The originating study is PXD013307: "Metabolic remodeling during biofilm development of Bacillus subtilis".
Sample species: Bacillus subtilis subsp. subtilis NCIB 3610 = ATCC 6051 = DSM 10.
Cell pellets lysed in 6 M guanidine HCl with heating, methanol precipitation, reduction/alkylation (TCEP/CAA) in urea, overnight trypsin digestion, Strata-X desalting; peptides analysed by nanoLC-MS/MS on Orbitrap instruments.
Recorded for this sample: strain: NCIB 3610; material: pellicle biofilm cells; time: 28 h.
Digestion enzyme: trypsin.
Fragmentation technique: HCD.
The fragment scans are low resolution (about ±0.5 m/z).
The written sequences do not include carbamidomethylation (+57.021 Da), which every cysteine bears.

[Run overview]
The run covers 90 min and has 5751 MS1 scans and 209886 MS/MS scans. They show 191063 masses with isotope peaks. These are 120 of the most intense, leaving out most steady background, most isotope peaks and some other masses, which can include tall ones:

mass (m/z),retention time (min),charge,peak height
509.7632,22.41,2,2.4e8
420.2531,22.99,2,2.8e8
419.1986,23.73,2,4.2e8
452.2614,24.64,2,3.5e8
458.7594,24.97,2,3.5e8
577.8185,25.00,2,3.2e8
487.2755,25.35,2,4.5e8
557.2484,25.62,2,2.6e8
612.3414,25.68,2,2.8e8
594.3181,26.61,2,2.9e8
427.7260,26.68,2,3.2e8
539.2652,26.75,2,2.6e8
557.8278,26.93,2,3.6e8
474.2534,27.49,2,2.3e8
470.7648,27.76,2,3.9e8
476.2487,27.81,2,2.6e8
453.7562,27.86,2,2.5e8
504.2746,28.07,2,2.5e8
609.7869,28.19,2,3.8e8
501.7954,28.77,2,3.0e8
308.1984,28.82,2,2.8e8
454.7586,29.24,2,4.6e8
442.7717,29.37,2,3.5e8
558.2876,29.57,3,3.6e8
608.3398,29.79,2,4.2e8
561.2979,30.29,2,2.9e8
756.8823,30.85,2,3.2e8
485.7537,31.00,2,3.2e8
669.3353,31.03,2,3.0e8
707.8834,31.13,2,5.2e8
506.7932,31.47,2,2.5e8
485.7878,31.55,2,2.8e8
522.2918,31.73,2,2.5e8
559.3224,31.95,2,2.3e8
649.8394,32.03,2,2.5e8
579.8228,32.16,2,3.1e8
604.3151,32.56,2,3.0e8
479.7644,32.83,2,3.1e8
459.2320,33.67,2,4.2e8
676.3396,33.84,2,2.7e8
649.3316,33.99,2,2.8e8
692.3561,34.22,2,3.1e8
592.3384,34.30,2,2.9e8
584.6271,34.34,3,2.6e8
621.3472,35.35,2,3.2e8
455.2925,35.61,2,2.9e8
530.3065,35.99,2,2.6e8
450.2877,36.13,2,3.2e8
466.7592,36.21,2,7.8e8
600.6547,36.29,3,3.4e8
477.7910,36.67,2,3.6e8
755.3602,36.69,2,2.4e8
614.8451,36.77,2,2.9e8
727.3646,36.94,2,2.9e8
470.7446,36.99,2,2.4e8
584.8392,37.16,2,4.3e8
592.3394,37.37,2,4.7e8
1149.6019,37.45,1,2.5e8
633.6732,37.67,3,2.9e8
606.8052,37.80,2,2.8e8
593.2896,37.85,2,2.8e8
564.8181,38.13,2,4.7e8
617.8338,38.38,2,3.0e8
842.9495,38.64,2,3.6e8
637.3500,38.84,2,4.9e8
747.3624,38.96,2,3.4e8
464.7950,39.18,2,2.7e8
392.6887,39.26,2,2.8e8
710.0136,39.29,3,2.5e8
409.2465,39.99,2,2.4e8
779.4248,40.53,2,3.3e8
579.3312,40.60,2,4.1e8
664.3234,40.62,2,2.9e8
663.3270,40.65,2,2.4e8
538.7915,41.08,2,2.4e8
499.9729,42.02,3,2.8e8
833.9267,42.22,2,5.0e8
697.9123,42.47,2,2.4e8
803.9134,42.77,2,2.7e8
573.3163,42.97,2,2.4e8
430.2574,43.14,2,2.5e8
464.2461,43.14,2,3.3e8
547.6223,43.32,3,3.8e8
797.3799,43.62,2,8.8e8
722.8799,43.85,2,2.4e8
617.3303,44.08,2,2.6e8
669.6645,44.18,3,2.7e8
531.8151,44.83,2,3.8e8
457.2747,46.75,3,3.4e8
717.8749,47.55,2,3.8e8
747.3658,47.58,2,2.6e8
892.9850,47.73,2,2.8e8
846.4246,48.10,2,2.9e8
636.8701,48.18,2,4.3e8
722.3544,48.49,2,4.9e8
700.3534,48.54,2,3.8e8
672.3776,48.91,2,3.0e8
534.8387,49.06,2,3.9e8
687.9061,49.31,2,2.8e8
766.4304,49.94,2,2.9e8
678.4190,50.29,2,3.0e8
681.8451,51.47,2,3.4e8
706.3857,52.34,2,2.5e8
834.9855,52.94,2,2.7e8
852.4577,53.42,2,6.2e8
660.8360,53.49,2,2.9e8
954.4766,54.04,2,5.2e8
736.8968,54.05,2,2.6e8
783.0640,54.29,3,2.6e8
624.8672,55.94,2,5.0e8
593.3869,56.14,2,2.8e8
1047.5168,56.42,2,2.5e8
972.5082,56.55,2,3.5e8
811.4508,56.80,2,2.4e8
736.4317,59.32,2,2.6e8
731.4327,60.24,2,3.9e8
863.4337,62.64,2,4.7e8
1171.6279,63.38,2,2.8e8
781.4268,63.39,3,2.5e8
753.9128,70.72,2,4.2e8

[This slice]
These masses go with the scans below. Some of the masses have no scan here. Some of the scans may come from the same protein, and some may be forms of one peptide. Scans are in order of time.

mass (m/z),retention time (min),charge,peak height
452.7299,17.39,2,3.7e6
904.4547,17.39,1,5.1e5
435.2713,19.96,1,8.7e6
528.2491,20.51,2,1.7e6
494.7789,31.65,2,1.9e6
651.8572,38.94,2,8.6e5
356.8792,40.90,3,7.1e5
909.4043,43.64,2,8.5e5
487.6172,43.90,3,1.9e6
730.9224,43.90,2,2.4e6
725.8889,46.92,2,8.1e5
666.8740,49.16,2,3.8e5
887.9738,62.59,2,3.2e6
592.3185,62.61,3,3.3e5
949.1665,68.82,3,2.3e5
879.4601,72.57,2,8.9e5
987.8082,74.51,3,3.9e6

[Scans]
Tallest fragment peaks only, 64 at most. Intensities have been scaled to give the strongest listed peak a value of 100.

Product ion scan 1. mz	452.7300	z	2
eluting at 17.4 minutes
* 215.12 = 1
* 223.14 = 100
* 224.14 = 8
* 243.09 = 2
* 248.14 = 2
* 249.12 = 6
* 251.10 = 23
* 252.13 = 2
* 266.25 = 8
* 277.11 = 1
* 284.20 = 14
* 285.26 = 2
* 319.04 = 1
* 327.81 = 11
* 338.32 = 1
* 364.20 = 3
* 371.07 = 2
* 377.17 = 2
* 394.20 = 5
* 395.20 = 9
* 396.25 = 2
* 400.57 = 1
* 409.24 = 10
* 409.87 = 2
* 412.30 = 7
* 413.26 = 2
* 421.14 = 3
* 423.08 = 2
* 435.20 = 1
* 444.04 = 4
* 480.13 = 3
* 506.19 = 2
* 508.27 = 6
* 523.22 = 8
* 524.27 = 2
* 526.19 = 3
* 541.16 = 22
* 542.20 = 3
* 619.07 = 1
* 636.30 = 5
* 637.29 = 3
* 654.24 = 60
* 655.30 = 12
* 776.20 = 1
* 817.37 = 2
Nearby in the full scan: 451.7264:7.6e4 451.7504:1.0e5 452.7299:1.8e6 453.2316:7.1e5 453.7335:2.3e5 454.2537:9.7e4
Fragment matches: 284.20: y2 +HK | 412.30: y3 +Q | 541.16: y4 +E | 654.24: y5 +L | 327.81: y5(2+) | 817.37: y6 +Y | 409.24: y6(2+) | 251.10: b2 +SY | 364.20: b3 +L | 266.25: y2-18 | 394.20: y3-18 | 395.20: y3-17 | 523.22: y4-18 | 636.30: y5-18 | 223.14: a2 | 396.25: y3-17 M+1 | 413.26: y3 M+1 | 542.20: y4 M+1 | 655.30: y5 M+1
Candidate: SYLEQHK
Match confidence: very strong
From: UPF0297 protein YrzL (yrzL, Q7WY61)

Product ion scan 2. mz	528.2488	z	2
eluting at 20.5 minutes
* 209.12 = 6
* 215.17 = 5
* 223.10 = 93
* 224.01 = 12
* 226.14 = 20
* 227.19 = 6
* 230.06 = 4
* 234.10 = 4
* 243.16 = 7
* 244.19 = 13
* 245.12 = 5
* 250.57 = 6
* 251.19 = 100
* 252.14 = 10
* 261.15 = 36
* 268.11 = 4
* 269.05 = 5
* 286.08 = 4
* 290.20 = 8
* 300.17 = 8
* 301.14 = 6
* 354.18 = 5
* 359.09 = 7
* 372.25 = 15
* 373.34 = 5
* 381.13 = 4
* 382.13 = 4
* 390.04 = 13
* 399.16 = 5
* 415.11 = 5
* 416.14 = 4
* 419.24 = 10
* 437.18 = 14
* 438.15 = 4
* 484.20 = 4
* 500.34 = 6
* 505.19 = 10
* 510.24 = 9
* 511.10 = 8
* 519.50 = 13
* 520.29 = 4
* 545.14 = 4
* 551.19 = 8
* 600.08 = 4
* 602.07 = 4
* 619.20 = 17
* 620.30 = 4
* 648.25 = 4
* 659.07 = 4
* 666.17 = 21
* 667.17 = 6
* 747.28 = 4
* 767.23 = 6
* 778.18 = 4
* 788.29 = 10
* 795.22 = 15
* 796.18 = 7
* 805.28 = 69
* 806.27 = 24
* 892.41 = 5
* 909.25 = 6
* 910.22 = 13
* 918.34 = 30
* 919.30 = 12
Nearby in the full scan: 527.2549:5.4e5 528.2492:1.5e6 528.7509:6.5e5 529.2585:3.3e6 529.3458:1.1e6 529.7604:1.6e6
Fragment matches: 261.15: y2 +NK | 390.04: y3 +E | 505.19: y4 +D | 619.20: y5 +N | 805.28: y6 +W | 918.34: y7 +L | 251.19: b2 +HL | 437.18: b3 +W | 551.19: b4 +N | 666.17: b5 +D | 795.22: b6 +E | 909.25: b7 +N | 243.16: y2-18 | 788.29: y6-17 | 419.24: b3-18 | 648.25: b5-18 | 778.18: b6-17 | 223.10: a2 | 244.19: y4-18(2+) or y2-17 | 519.50: p-18(2+) | 438.15: b3 M+1 | 620.30: y5 M+1 | 667.17: b5 M+1 | 796.18: b6 M+1 | 806.27: y6 M+1 | 919.30: y7 M+1
Candidate: HLWNDENK
Match confidence: very strong
From: Membrane protein YneK (yneK, P45711)

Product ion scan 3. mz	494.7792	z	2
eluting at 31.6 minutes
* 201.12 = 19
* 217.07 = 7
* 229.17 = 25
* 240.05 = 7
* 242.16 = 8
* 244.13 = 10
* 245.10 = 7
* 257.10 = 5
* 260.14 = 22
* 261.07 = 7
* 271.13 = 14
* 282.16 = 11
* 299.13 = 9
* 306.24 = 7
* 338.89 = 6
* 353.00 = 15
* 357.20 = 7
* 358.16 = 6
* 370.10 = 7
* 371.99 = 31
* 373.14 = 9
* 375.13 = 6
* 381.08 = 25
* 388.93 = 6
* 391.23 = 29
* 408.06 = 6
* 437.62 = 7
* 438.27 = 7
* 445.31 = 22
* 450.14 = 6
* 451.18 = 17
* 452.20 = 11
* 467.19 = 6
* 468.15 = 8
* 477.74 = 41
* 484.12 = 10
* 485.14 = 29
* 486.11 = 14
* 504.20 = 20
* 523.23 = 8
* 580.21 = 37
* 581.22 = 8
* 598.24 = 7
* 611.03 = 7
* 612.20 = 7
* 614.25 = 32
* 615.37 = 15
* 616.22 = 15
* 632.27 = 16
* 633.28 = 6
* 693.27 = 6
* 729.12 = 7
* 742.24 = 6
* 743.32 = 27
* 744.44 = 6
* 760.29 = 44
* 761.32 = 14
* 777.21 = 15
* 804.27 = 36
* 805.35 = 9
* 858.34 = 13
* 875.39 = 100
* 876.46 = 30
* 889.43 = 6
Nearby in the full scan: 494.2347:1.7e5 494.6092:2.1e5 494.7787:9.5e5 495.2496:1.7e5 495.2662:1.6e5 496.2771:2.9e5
Fragment matches: 260.14: y2 +IK | 391.23: y3 +M | 504.20: y4 +L | 632.27: y5 +Q | 760.29: y6 +Q | 875.39: y7 +D | 438.27: y7(2+) | 229.17: b2 +ID | 357.20: b3 +Q | 485.14: b4 +Q | 598.24: b5 +L | 242.16: y2-18 | 743.32: y6-17 | 858.34: y7-17 | 467.19: b4-18 | 468.15: b4-17 | 580.21: b5-18 | 201.12: a2 | 633.28: y5 M+1 | 744.44: y6-17 M+1 | 761.32: y6 M+1 | 876.46: y7 M+1
Candidate: IDQQLMIK
Match confidence: very strong
From: Membrane protein YneK (yneK, P45711)

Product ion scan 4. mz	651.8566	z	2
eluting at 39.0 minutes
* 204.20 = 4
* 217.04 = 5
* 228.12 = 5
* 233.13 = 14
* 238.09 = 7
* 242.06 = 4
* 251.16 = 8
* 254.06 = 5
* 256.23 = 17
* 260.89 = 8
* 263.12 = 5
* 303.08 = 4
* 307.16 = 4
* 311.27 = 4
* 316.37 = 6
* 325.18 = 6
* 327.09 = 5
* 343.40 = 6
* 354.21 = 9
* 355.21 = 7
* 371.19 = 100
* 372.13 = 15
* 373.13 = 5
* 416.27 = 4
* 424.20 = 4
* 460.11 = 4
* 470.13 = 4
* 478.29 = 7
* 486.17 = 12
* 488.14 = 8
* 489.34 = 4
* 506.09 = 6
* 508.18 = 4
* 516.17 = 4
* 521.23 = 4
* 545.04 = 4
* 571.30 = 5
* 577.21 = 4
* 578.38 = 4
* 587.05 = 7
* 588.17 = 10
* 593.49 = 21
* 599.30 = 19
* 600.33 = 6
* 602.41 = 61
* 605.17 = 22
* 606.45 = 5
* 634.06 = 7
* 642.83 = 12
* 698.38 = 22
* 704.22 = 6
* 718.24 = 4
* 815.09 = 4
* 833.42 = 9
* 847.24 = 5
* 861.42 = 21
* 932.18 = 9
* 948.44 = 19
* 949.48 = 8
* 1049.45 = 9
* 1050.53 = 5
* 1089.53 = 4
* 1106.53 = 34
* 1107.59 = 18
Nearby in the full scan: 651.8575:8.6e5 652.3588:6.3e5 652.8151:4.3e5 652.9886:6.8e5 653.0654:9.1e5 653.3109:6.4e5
Fragment matches: 371.19: y3 +PVR | 486.17: y4 +D | 599.30: y5 +L | 698.38: y6 +V | 861.42: y7 +Y | 948.44: y8 +S | 1049.45: y9 +T | 1106.53: y10 +G | 602.41: y11(2+) +P | 254.06: b3 +VPG | 605.17: b6 +TSY | 704.22: b7 +V | 354.21: y3-17 | 1089.53: y10-17 | 593.49: y11-18(2+) | 424.20: b5-18 | 327.09: a4 | 577.21: a6 | 642.83: p-18(2+) | 372.13: y3 M+1 | 600.33: y5 M+1 | 949.48: y8 M+1 | 1050.53: y9 M+1 | 1107.59: y10 M+1
Candidate: VPGTSYVLDPVR
Match confidence: very strong
From: Citrate/2-methylcitrate dehydratase (mmgE, P45859)

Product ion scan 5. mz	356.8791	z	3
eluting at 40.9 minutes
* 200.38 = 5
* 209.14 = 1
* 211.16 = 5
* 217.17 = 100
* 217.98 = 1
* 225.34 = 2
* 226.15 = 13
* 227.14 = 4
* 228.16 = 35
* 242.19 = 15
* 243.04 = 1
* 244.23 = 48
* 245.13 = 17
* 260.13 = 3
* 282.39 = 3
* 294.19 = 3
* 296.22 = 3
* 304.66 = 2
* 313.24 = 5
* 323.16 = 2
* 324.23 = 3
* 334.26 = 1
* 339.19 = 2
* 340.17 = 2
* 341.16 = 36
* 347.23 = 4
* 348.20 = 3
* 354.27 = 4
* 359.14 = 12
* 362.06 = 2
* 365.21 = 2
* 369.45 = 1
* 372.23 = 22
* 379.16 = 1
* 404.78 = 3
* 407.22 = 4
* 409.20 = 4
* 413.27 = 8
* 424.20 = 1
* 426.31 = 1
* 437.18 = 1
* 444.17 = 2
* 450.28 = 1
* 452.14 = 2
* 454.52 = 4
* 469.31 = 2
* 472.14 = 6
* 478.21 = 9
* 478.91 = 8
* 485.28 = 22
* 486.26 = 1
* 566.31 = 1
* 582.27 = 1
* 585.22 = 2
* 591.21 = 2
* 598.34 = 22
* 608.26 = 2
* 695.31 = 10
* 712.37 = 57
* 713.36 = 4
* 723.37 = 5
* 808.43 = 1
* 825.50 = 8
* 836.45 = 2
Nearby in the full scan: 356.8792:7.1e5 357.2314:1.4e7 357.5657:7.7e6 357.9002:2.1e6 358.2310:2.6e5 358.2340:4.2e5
Fragment matches: 260.13: y2 +LK | 347.23: y3 +S | 294.19: b3 +GVH | 407.22: b4 +L | 242.19: y2-18 | 478.21: y4 or b5
Candidate: GVHLALMSLK
Match confidence: very weak
From: Citrate/2-methylcitrate dehydratase (mmgE, P45859), if the peptide is right

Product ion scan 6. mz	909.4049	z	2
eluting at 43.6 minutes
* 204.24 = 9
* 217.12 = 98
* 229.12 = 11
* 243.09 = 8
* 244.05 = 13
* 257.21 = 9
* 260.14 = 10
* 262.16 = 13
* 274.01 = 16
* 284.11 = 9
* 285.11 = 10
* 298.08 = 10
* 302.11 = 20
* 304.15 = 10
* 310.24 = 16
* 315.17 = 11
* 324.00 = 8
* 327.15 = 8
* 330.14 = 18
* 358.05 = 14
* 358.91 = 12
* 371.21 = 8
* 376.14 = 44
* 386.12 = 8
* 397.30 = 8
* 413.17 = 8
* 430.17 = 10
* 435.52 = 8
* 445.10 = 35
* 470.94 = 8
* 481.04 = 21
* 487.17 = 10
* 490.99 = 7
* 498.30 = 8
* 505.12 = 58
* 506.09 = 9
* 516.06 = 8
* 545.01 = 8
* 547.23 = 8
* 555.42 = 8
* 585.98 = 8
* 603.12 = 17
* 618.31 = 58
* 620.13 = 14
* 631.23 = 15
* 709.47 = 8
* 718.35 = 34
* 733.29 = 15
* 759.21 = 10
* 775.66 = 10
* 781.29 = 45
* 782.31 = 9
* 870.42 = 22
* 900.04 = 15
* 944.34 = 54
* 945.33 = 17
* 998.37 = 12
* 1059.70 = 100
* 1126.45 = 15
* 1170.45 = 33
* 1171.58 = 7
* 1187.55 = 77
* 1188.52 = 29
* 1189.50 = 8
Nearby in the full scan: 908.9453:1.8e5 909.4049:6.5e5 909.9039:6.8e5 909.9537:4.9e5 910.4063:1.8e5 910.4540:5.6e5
Fragment matches: 262.16: y2 +SR | 376.14: y3 +N | 505.12: y4 +E | 618.31: y5 +I | 781.29: y6 +Y | 944.34: y7 +Y | 1059.70: y8 +D | 1187.55: y9 +Q | 217.12: b2 +SE | 330.14: b3 +L | 445.10: b4 +D | 631.23: b5 +W | 759.21: b6 +Q | 244.05: y2-18 | 358.05: y3-18 | 487.17: y4-18 | 302.11: a3 | 603.12: a5 | 506.09: y4 M+1 | 782.31: y6 M+1 | 945.33: y7 M+1 | 1188.52: y9 M+1
Candidate: SELDWQDYYIENSR
Match confidence: very strong
From: Membrane protein YneK (yneK, P45711)

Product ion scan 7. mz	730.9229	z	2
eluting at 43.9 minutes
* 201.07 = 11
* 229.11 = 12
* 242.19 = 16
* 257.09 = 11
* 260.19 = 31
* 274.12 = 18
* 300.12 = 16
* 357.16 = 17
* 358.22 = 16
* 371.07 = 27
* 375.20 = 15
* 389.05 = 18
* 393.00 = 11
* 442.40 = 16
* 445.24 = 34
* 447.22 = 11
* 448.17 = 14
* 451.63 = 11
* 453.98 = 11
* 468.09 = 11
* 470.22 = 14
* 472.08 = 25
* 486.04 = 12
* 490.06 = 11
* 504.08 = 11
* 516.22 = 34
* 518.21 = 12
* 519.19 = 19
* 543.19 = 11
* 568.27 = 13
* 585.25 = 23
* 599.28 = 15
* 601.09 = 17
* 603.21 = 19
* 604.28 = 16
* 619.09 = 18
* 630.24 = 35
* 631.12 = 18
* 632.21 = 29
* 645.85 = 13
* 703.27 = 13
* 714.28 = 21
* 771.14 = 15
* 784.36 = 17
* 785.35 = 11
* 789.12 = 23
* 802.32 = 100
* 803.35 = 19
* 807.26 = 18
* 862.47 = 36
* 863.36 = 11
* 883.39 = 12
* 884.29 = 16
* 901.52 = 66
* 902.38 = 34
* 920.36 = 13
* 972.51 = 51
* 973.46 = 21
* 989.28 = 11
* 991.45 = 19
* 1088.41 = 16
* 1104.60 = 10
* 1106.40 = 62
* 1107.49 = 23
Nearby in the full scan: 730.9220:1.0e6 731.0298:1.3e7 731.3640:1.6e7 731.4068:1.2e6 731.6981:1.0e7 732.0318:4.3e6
Fragment matches: 260.19: y2 +LK | 862.47: y7 | 991.45: y8 +E | 1104.60: y9 +L | 242.19: b2 +KI | 357.16: b3 +D | 470.22: b4 +L | 599.28: b5 +E | 1088.41: b9 | 585.25: y5-17 | 863.36: y7 M+1
Candidate: KIDLEPYQTLLK
Match confidence: strong
From: Membrane protein YneK (yneK, P45711)

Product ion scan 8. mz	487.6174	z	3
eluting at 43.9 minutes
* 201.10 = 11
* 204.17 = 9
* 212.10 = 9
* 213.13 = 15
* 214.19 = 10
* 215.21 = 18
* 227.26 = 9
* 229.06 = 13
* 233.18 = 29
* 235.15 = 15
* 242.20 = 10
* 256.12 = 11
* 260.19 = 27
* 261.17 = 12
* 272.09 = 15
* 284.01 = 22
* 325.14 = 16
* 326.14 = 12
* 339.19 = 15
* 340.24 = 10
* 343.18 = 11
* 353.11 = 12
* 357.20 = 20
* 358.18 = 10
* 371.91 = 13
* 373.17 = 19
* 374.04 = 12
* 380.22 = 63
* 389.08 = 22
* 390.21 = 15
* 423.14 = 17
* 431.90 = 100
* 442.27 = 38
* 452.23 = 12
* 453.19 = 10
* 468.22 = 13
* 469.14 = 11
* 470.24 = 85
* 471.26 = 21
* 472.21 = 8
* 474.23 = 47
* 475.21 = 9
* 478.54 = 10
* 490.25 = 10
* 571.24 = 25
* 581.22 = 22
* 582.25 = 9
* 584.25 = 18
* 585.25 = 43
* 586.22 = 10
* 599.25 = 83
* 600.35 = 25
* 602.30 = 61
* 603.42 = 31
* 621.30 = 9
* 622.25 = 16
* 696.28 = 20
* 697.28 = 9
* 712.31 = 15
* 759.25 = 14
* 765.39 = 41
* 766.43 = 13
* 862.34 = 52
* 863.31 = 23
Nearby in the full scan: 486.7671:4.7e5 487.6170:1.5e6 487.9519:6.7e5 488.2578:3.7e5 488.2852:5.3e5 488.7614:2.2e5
Same neutral mass as scan 7, at another charge and at about the same time. Recurring here: scan 7's b3, b4, b5, y2 and y7.
Fragment matches: 260.19: y2 +LK | 373.17: y3 +L | 474.23: y4 +T | 602.30: y5 +Q | 765.39: y6 +Y | 862.34: y7 +P | 431.90: y7(2+) | 357.20: b3 +KID | 470.24: b4 +L | 599.25: b5 +E | 696.28: b6 +P | 584.25: y5-18 | 585.25: y5-17 | 452.23: b4-18 | 581.22: b5-18 | 571.24: a5 | 242.20: b2 or y2-18 | 471.26: b4 M+1 | 475.21: y4 M+1 | 586.22: y5-17 M+1 | 600.35: b5 M+1 | 603.42: y5 M+1 | 697.28: b6 M+1 | 766.43: y6 M+1 | 863.31: y7 M+1
Candidate: KIDLEPYQTLLK
Match confidence: very strong
From: Membrane protein YneK (yneK, P45711)

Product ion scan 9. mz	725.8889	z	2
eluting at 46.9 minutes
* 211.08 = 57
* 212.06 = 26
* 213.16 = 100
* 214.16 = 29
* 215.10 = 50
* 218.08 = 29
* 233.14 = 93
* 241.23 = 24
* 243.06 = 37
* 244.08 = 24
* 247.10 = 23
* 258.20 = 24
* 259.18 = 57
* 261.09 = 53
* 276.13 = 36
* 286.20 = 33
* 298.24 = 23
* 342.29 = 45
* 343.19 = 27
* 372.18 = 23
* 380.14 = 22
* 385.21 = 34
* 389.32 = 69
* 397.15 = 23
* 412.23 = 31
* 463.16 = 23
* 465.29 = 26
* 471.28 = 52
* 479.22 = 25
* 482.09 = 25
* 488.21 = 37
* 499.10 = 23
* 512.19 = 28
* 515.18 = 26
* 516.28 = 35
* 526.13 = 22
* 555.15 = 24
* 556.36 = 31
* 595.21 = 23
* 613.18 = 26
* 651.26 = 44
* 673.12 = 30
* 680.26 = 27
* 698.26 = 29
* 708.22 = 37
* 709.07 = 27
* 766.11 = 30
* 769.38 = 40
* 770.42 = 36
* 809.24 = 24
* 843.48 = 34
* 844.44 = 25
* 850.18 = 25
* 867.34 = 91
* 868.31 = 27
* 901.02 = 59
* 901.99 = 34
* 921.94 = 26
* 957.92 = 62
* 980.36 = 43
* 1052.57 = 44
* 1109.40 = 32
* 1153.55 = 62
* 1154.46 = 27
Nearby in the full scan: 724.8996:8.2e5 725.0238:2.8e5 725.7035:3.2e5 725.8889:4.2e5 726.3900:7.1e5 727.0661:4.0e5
Fragment matches: 276.13: y2 +EK | 389.32: y3 +L | 488.21: y4 +V | 651.26: y5 +Y | 766.11: y6 +D | 867.34: y7 +T | 980.36: y8 +I | 1109.40: y9 +E | 213.16: b2 +VI | 342.29: b3 +E | 471.28: b4 +E | 258.20: y2-18 | 372.18: y3-17 | 868.31: y7 M+1
Candidate: VIEEITDYVLEK
Match confidence: very strong
From: Citrate/2-methylcitrate dehydratase (mmgE, P45859)

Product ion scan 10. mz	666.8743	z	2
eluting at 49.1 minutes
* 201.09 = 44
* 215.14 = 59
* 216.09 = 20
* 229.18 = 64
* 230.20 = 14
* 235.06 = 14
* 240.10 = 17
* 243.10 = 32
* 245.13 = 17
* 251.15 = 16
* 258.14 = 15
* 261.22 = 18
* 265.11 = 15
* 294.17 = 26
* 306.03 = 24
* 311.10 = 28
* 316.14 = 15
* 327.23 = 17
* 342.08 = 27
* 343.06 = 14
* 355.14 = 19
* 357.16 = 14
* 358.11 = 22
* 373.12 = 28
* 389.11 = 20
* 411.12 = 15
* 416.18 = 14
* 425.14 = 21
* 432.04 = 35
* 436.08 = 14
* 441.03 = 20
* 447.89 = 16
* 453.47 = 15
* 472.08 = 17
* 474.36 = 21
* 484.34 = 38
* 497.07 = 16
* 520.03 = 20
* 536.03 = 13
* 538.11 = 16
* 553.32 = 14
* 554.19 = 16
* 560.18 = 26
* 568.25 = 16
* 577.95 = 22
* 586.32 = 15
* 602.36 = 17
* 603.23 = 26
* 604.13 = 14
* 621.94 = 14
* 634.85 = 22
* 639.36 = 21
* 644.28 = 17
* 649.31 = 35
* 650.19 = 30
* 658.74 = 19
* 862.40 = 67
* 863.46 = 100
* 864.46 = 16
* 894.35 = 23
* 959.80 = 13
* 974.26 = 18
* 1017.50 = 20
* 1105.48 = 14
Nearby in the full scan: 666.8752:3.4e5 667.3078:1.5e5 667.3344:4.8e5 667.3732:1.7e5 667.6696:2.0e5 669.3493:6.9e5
Relative to scan 8, this peptide measures about 128.10 Da lighter. The peaks in common include that scan's y3, y4, y5, y7 and y7(2+). Shifted by that mass: scan 8's b3 to 229.18 (b2 here), b4 to 342.08 (b3 here), b6 to 568.25 (b5 here).
Fragment matches: 373.12: y3 +LLK | 474.36: y4 +T | 602.36: y5 +Q | 862.40: y7 +PY | 432.04: y7(2+) | 229.18: b2 +ID | 342.08: b3 +L | 568.25: b5 +EP | 243.10: y2-17 | 355.14: y3-18 | 201.09: a2
Candidate: IDLEPYQTLLK
Match confidence: very strong
From: Membrane protein YneK (yneK, P45711)

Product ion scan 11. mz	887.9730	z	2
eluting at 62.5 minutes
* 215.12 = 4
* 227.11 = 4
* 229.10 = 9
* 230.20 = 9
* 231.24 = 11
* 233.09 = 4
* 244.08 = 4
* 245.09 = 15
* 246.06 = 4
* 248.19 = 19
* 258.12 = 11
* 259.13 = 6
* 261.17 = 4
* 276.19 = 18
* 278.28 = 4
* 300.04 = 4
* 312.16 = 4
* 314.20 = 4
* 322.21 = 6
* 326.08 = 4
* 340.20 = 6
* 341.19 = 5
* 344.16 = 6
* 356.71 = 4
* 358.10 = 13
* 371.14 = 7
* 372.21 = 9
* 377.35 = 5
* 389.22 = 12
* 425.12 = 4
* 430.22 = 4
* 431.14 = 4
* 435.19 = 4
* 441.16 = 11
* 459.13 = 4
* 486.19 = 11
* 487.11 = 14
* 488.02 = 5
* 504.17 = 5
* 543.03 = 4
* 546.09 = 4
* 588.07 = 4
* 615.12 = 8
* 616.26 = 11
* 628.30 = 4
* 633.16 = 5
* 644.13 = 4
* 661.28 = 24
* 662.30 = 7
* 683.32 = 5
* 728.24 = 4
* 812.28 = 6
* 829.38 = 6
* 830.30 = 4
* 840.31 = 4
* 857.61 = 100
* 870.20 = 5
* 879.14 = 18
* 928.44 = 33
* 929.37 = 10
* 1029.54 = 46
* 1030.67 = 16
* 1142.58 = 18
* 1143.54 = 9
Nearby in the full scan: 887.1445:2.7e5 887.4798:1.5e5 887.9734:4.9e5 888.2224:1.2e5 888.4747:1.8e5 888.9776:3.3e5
Fragment matches: 322.21: y2 +FR | 435.19: y3 +L | 661.28: y5 +PE | 857.61: y7 +PV | 928.44: y8 +A | 1029.54: y9 +T | 1142.58: y10 +L | 276.19: b2 +QF | 389.22: b3 +L | 504.17: b4 +D | 633.16: b5 +E | 258.12: b2-18 | 371.14: b3-18 | 372.21: b3-17 | 486.19: b4-18 | 487.11: b4-17 | 615.12: b5-18 | 616.26: b5-17 | 728.24: b6-18 | 829.38: b7-18 | 248.19: a2 | 879.14: p-18(2+) | 488.02: b4-17 M+1 | 662.30: y5 M+1 | 929.37: y8 M+1 | 1030.67: y9 M+1 | 1143.54: y10 M+1
Candidate: QFLDELTAPVPELFR
Match confidence: very strong
From: Membrane protein YneK (yneK, P45711)

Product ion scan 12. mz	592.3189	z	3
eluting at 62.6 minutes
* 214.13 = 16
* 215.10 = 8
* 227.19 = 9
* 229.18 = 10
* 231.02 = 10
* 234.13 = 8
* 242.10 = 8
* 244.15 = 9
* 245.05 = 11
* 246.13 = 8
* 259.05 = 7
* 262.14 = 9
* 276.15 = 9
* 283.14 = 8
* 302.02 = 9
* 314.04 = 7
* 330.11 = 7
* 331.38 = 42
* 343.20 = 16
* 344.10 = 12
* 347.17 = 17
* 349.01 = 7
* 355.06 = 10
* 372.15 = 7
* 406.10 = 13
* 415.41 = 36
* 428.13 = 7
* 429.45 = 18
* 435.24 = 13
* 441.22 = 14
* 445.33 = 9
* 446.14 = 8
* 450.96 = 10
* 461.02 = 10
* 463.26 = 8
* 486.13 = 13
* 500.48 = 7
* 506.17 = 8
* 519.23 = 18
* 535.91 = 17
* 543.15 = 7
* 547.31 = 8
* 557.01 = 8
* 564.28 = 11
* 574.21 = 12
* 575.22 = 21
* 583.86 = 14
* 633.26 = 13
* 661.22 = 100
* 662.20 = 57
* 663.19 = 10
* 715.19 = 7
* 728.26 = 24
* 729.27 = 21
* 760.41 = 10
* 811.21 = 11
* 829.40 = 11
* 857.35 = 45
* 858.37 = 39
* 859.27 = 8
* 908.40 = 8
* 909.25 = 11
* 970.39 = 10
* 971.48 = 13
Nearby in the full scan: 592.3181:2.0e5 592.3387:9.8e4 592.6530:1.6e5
Same neutral mass as scan 11, in a different charge state and at about the same time. Shared peaks include scan 11's b2, b5, y3, y5 and y7.
Fragment matches: 435.24: y3 +LFR | 564.28: y4 +E | 661.22: y5 +P | 331.38: y5(2+) | 760.41: y6 +V | 857.35: y7 +P | 429.45: y7(2+) | 276.15: b2 +QF | 633.26: b5 +LDE | 547.31: y4-17 | 506.17: y9-18(2+) | 259.05: b2-17 | 372.15: b3-17 | 486.13: b4-18 | 728.26: b6-18 | 415.41: b7-18(2+) | 662.20: y5 M+1
Candidate: QFLDELTAPVPELFR
Match confidence: very strong
From: Membrane protein YneK (yneK, P45711)

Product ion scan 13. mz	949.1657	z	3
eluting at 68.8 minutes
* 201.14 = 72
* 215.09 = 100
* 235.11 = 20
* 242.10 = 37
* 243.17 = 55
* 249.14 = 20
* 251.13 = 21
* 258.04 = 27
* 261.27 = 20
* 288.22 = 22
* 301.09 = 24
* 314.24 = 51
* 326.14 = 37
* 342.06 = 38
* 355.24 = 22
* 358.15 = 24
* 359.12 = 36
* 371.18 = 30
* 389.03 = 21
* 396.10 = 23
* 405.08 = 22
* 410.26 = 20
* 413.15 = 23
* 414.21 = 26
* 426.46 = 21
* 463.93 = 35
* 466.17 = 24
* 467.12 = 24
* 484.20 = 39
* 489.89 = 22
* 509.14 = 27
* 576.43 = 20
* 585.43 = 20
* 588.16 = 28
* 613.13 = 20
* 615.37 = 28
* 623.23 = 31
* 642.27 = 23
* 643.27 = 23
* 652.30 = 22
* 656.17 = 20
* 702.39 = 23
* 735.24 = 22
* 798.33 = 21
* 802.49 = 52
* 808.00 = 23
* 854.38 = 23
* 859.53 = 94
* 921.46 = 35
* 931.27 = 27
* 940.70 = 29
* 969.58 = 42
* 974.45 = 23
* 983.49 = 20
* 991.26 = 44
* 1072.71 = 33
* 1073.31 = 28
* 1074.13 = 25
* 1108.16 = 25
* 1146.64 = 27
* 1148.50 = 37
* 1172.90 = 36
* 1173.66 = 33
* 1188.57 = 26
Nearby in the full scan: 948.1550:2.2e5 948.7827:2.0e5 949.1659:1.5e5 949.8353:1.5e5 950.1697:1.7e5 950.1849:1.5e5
Fragment matches: 288.22: y2 +LR | 359.12: y3 +A | 585.43: y5 +IL | 802.49: y7 +CG | 859.53: y8 +G | 1188.57: y11 +DTL | 854.38: y16(2+) | 940.70: y18(2+) +TA | 991.26: y19(2+) +T | 1072.71: y20(2+) +Y | 1108.16: y21(2+) +A | 1172.90: y22(2+) +E | 243.17: b2 +EI | 702.39: b7 | 413.15: b4-18 | 215.09: a2
Candidate: EITSAEAYTTAGHVLLDTLGCGILALR
Match confidence: very strong
From: Citrate/2-methylcitrate dehydratase (mmgE, P45859)

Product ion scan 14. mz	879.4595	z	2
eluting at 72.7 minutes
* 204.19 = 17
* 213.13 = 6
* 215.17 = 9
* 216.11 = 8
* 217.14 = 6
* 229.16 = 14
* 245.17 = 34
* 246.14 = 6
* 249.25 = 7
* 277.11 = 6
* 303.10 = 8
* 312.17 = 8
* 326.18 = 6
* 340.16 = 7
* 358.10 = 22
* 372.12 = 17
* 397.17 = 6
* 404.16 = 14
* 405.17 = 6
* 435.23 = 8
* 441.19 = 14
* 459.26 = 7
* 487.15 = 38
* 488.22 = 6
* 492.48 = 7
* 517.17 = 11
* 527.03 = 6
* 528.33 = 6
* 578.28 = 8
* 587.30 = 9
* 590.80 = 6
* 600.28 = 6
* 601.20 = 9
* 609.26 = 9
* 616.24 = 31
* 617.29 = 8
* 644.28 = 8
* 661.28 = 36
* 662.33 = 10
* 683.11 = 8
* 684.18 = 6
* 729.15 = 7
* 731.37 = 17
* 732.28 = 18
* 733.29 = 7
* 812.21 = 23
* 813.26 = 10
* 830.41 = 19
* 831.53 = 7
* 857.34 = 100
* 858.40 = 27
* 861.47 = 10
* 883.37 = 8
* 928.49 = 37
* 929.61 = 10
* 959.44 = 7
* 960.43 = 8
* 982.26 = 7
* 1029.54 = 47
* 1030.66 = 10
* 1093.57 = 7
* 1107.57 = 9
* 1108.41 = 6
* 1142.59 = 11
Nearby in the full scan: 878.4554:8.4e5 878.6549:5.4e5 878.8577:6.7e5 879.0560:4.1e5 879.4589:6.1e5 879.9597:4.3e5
Relative to scan 11, this peptide measures about 17.03 Da lighter. Shared peaks include scan 11's y3, y5, y7, y8, y9 and y10. Moved by the same mass: that scan's b3 to 372.12, b4 to 487.15, b5 to 616.24.
Fragment matches: 435.23: y3 +LFR | 661.28: y5 +PE | 857.34: y7 +PV | 928.49: y8 +A | 1029.54: y9 +T | 1142.59: y10 +L | 372.12: b3 +(-17.03)-QFL | 487.15: b4 +D | 616.24: b5 +E | 729.15: b6 +L | 830.41: b7 +T | 644.28: y5-17 | 883.37: b8-18 | 459.26: a4 | 488.22: b4 M+1 | 617.29: b5 M+1 | 662.33: y5 M+1 | 831.53: b7 M+1 | 858.40: y7 M+1 | 929.61: y8 M+1 | 1030.66: y9 M+1
Candidate: (-17.03)-QFLDELTAPVPELFR
Match confidence: very strong
From: Membrane protein YneK (yneK, P45711)

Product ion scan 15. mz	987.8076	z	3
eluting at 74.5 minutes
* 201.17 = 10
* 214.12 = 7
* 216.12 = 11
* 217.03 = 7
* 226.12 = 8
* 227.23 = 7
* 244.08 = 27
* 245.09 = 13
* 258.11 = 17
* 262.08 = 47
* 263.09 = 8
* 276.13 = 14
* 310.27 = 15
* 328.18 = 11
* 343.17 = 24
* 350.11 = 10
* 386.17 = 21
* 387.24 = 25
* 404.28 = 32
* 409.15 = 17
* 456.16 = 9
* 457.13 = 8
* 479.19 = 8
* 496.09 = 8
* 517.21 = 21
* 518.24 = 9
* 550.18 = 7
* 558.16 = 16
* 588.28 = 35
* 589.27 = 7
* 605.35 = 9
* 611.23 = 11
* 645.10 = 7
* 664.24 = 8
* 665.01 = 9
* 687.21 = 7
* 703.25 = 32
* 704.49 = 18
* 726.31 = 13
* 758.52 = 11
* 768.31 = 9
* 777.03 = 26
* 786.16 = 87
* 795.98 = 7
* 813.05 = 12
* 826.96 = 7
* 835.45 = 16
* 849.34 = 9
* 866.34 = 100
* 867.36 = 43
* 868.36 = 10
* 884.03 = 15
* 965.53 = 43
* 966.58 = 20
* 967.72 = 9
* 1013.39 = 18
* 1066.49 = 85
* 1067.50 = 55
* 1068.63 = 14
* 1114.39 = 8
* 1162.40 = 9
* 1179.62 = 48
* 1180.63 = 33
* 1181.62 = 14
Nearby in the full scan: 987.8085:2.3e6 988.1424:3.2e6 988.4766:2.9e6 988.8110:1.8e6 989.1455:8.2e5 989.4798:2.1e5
Fragment matches: 276.13: y2 +EK | 404.28: y3 +Q | 517.21: y4 +L | 588.28: y5 +A | 703.25: y6 +D | 866.34: y7 +Y | 965.53: y8 +V | 1066.49: y9 +T | 1179.62: y10 +I | 262.08: b2 +FN | 409.15: b3 +F | 496.09: b4 +S | 611.23: b5 +D | 726.31: b6 +D | 1013.39: b9 +SAE | 1114.39: b10 +T | 786.16: b14(2+) | 835.45: b15(2+) +V | 258.11: y2-18 | 386.17: y3-18 | 849.34: y7-17 | 244.08: b2-18 | 479.19: b4-17 | 518.24: y4 M+1 | 589.27: y5 M+1 | 867.36: y7 M+1 | 966.58: y8 M+1 | 1067.50: y9 M+1 | 1180.63: y10 M+1
Candidate: FNFSDDSAETNVNEVLITVYDALQEK
Match confidence: very strong
From: UPF0297 protein YrzL (yrzL, Q7WY61)

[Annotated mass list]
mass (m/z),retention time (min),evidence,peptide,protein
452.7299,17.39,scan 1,SYLEQHK,yrzL
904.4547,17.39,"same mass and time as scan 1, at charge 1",SYLEQHK,yrzL
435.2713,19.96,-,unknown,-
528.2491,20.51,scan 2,HLWNDENK,yneK
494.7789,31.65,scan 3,IDQQLMIK,yneK
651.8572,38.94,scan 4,VPGTSYVLDPVR,mmgE
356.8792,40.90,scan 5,GVHLALMSLK (only a guess),"mmgE, if the peptide is right"
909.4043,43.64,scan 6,SELDWQDYYIENSR,yneK
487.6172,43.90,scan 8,KIDLEPYQTLLK,yneK
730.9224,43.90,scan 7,KIDLEPYQTLLK,yneK
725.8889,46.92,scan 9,VIEEITDYVLEK,mmgE
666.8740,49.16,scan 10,IDLEPYQTLLK,yneK
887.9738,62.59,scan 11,QFLDELTAPVPELFR,yneK
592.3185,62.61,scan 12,QFLDELTAPVPELFR,yneK
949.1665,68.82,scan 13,EITSAEAYTTAGHVLLDTLGCGILALR,mmgE
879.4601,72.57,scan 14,(-17.03)-QFLDELTAPVPELFR,yneK
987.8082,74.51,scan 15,FNFSDDSAETNVNEVLITVYDALQEK,yrzL

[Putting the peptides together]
- Scans 1 and 15: 2 peptides of UPF0297 protein YrzL (yrzL, Q7WY61). These scans cover residues 10-35 and 80-86 of its 88 residues.
- Scans 2, 3, 6, 7, 8, 10, 11, 12 and 14: 6 peptides of Membrane protein YneK (yneK, P45711). These scans cover residues 43-79, 102-109 and 131-142 of its 142 residues.
- Scans 4, 9 and 13: 3 peptides of Citrate/2-methylcitrate dehydratase (mmgE, P45859). These scans cover residues 7-45 and 68-79 of its 472 residues. Scan 5 may belong here too.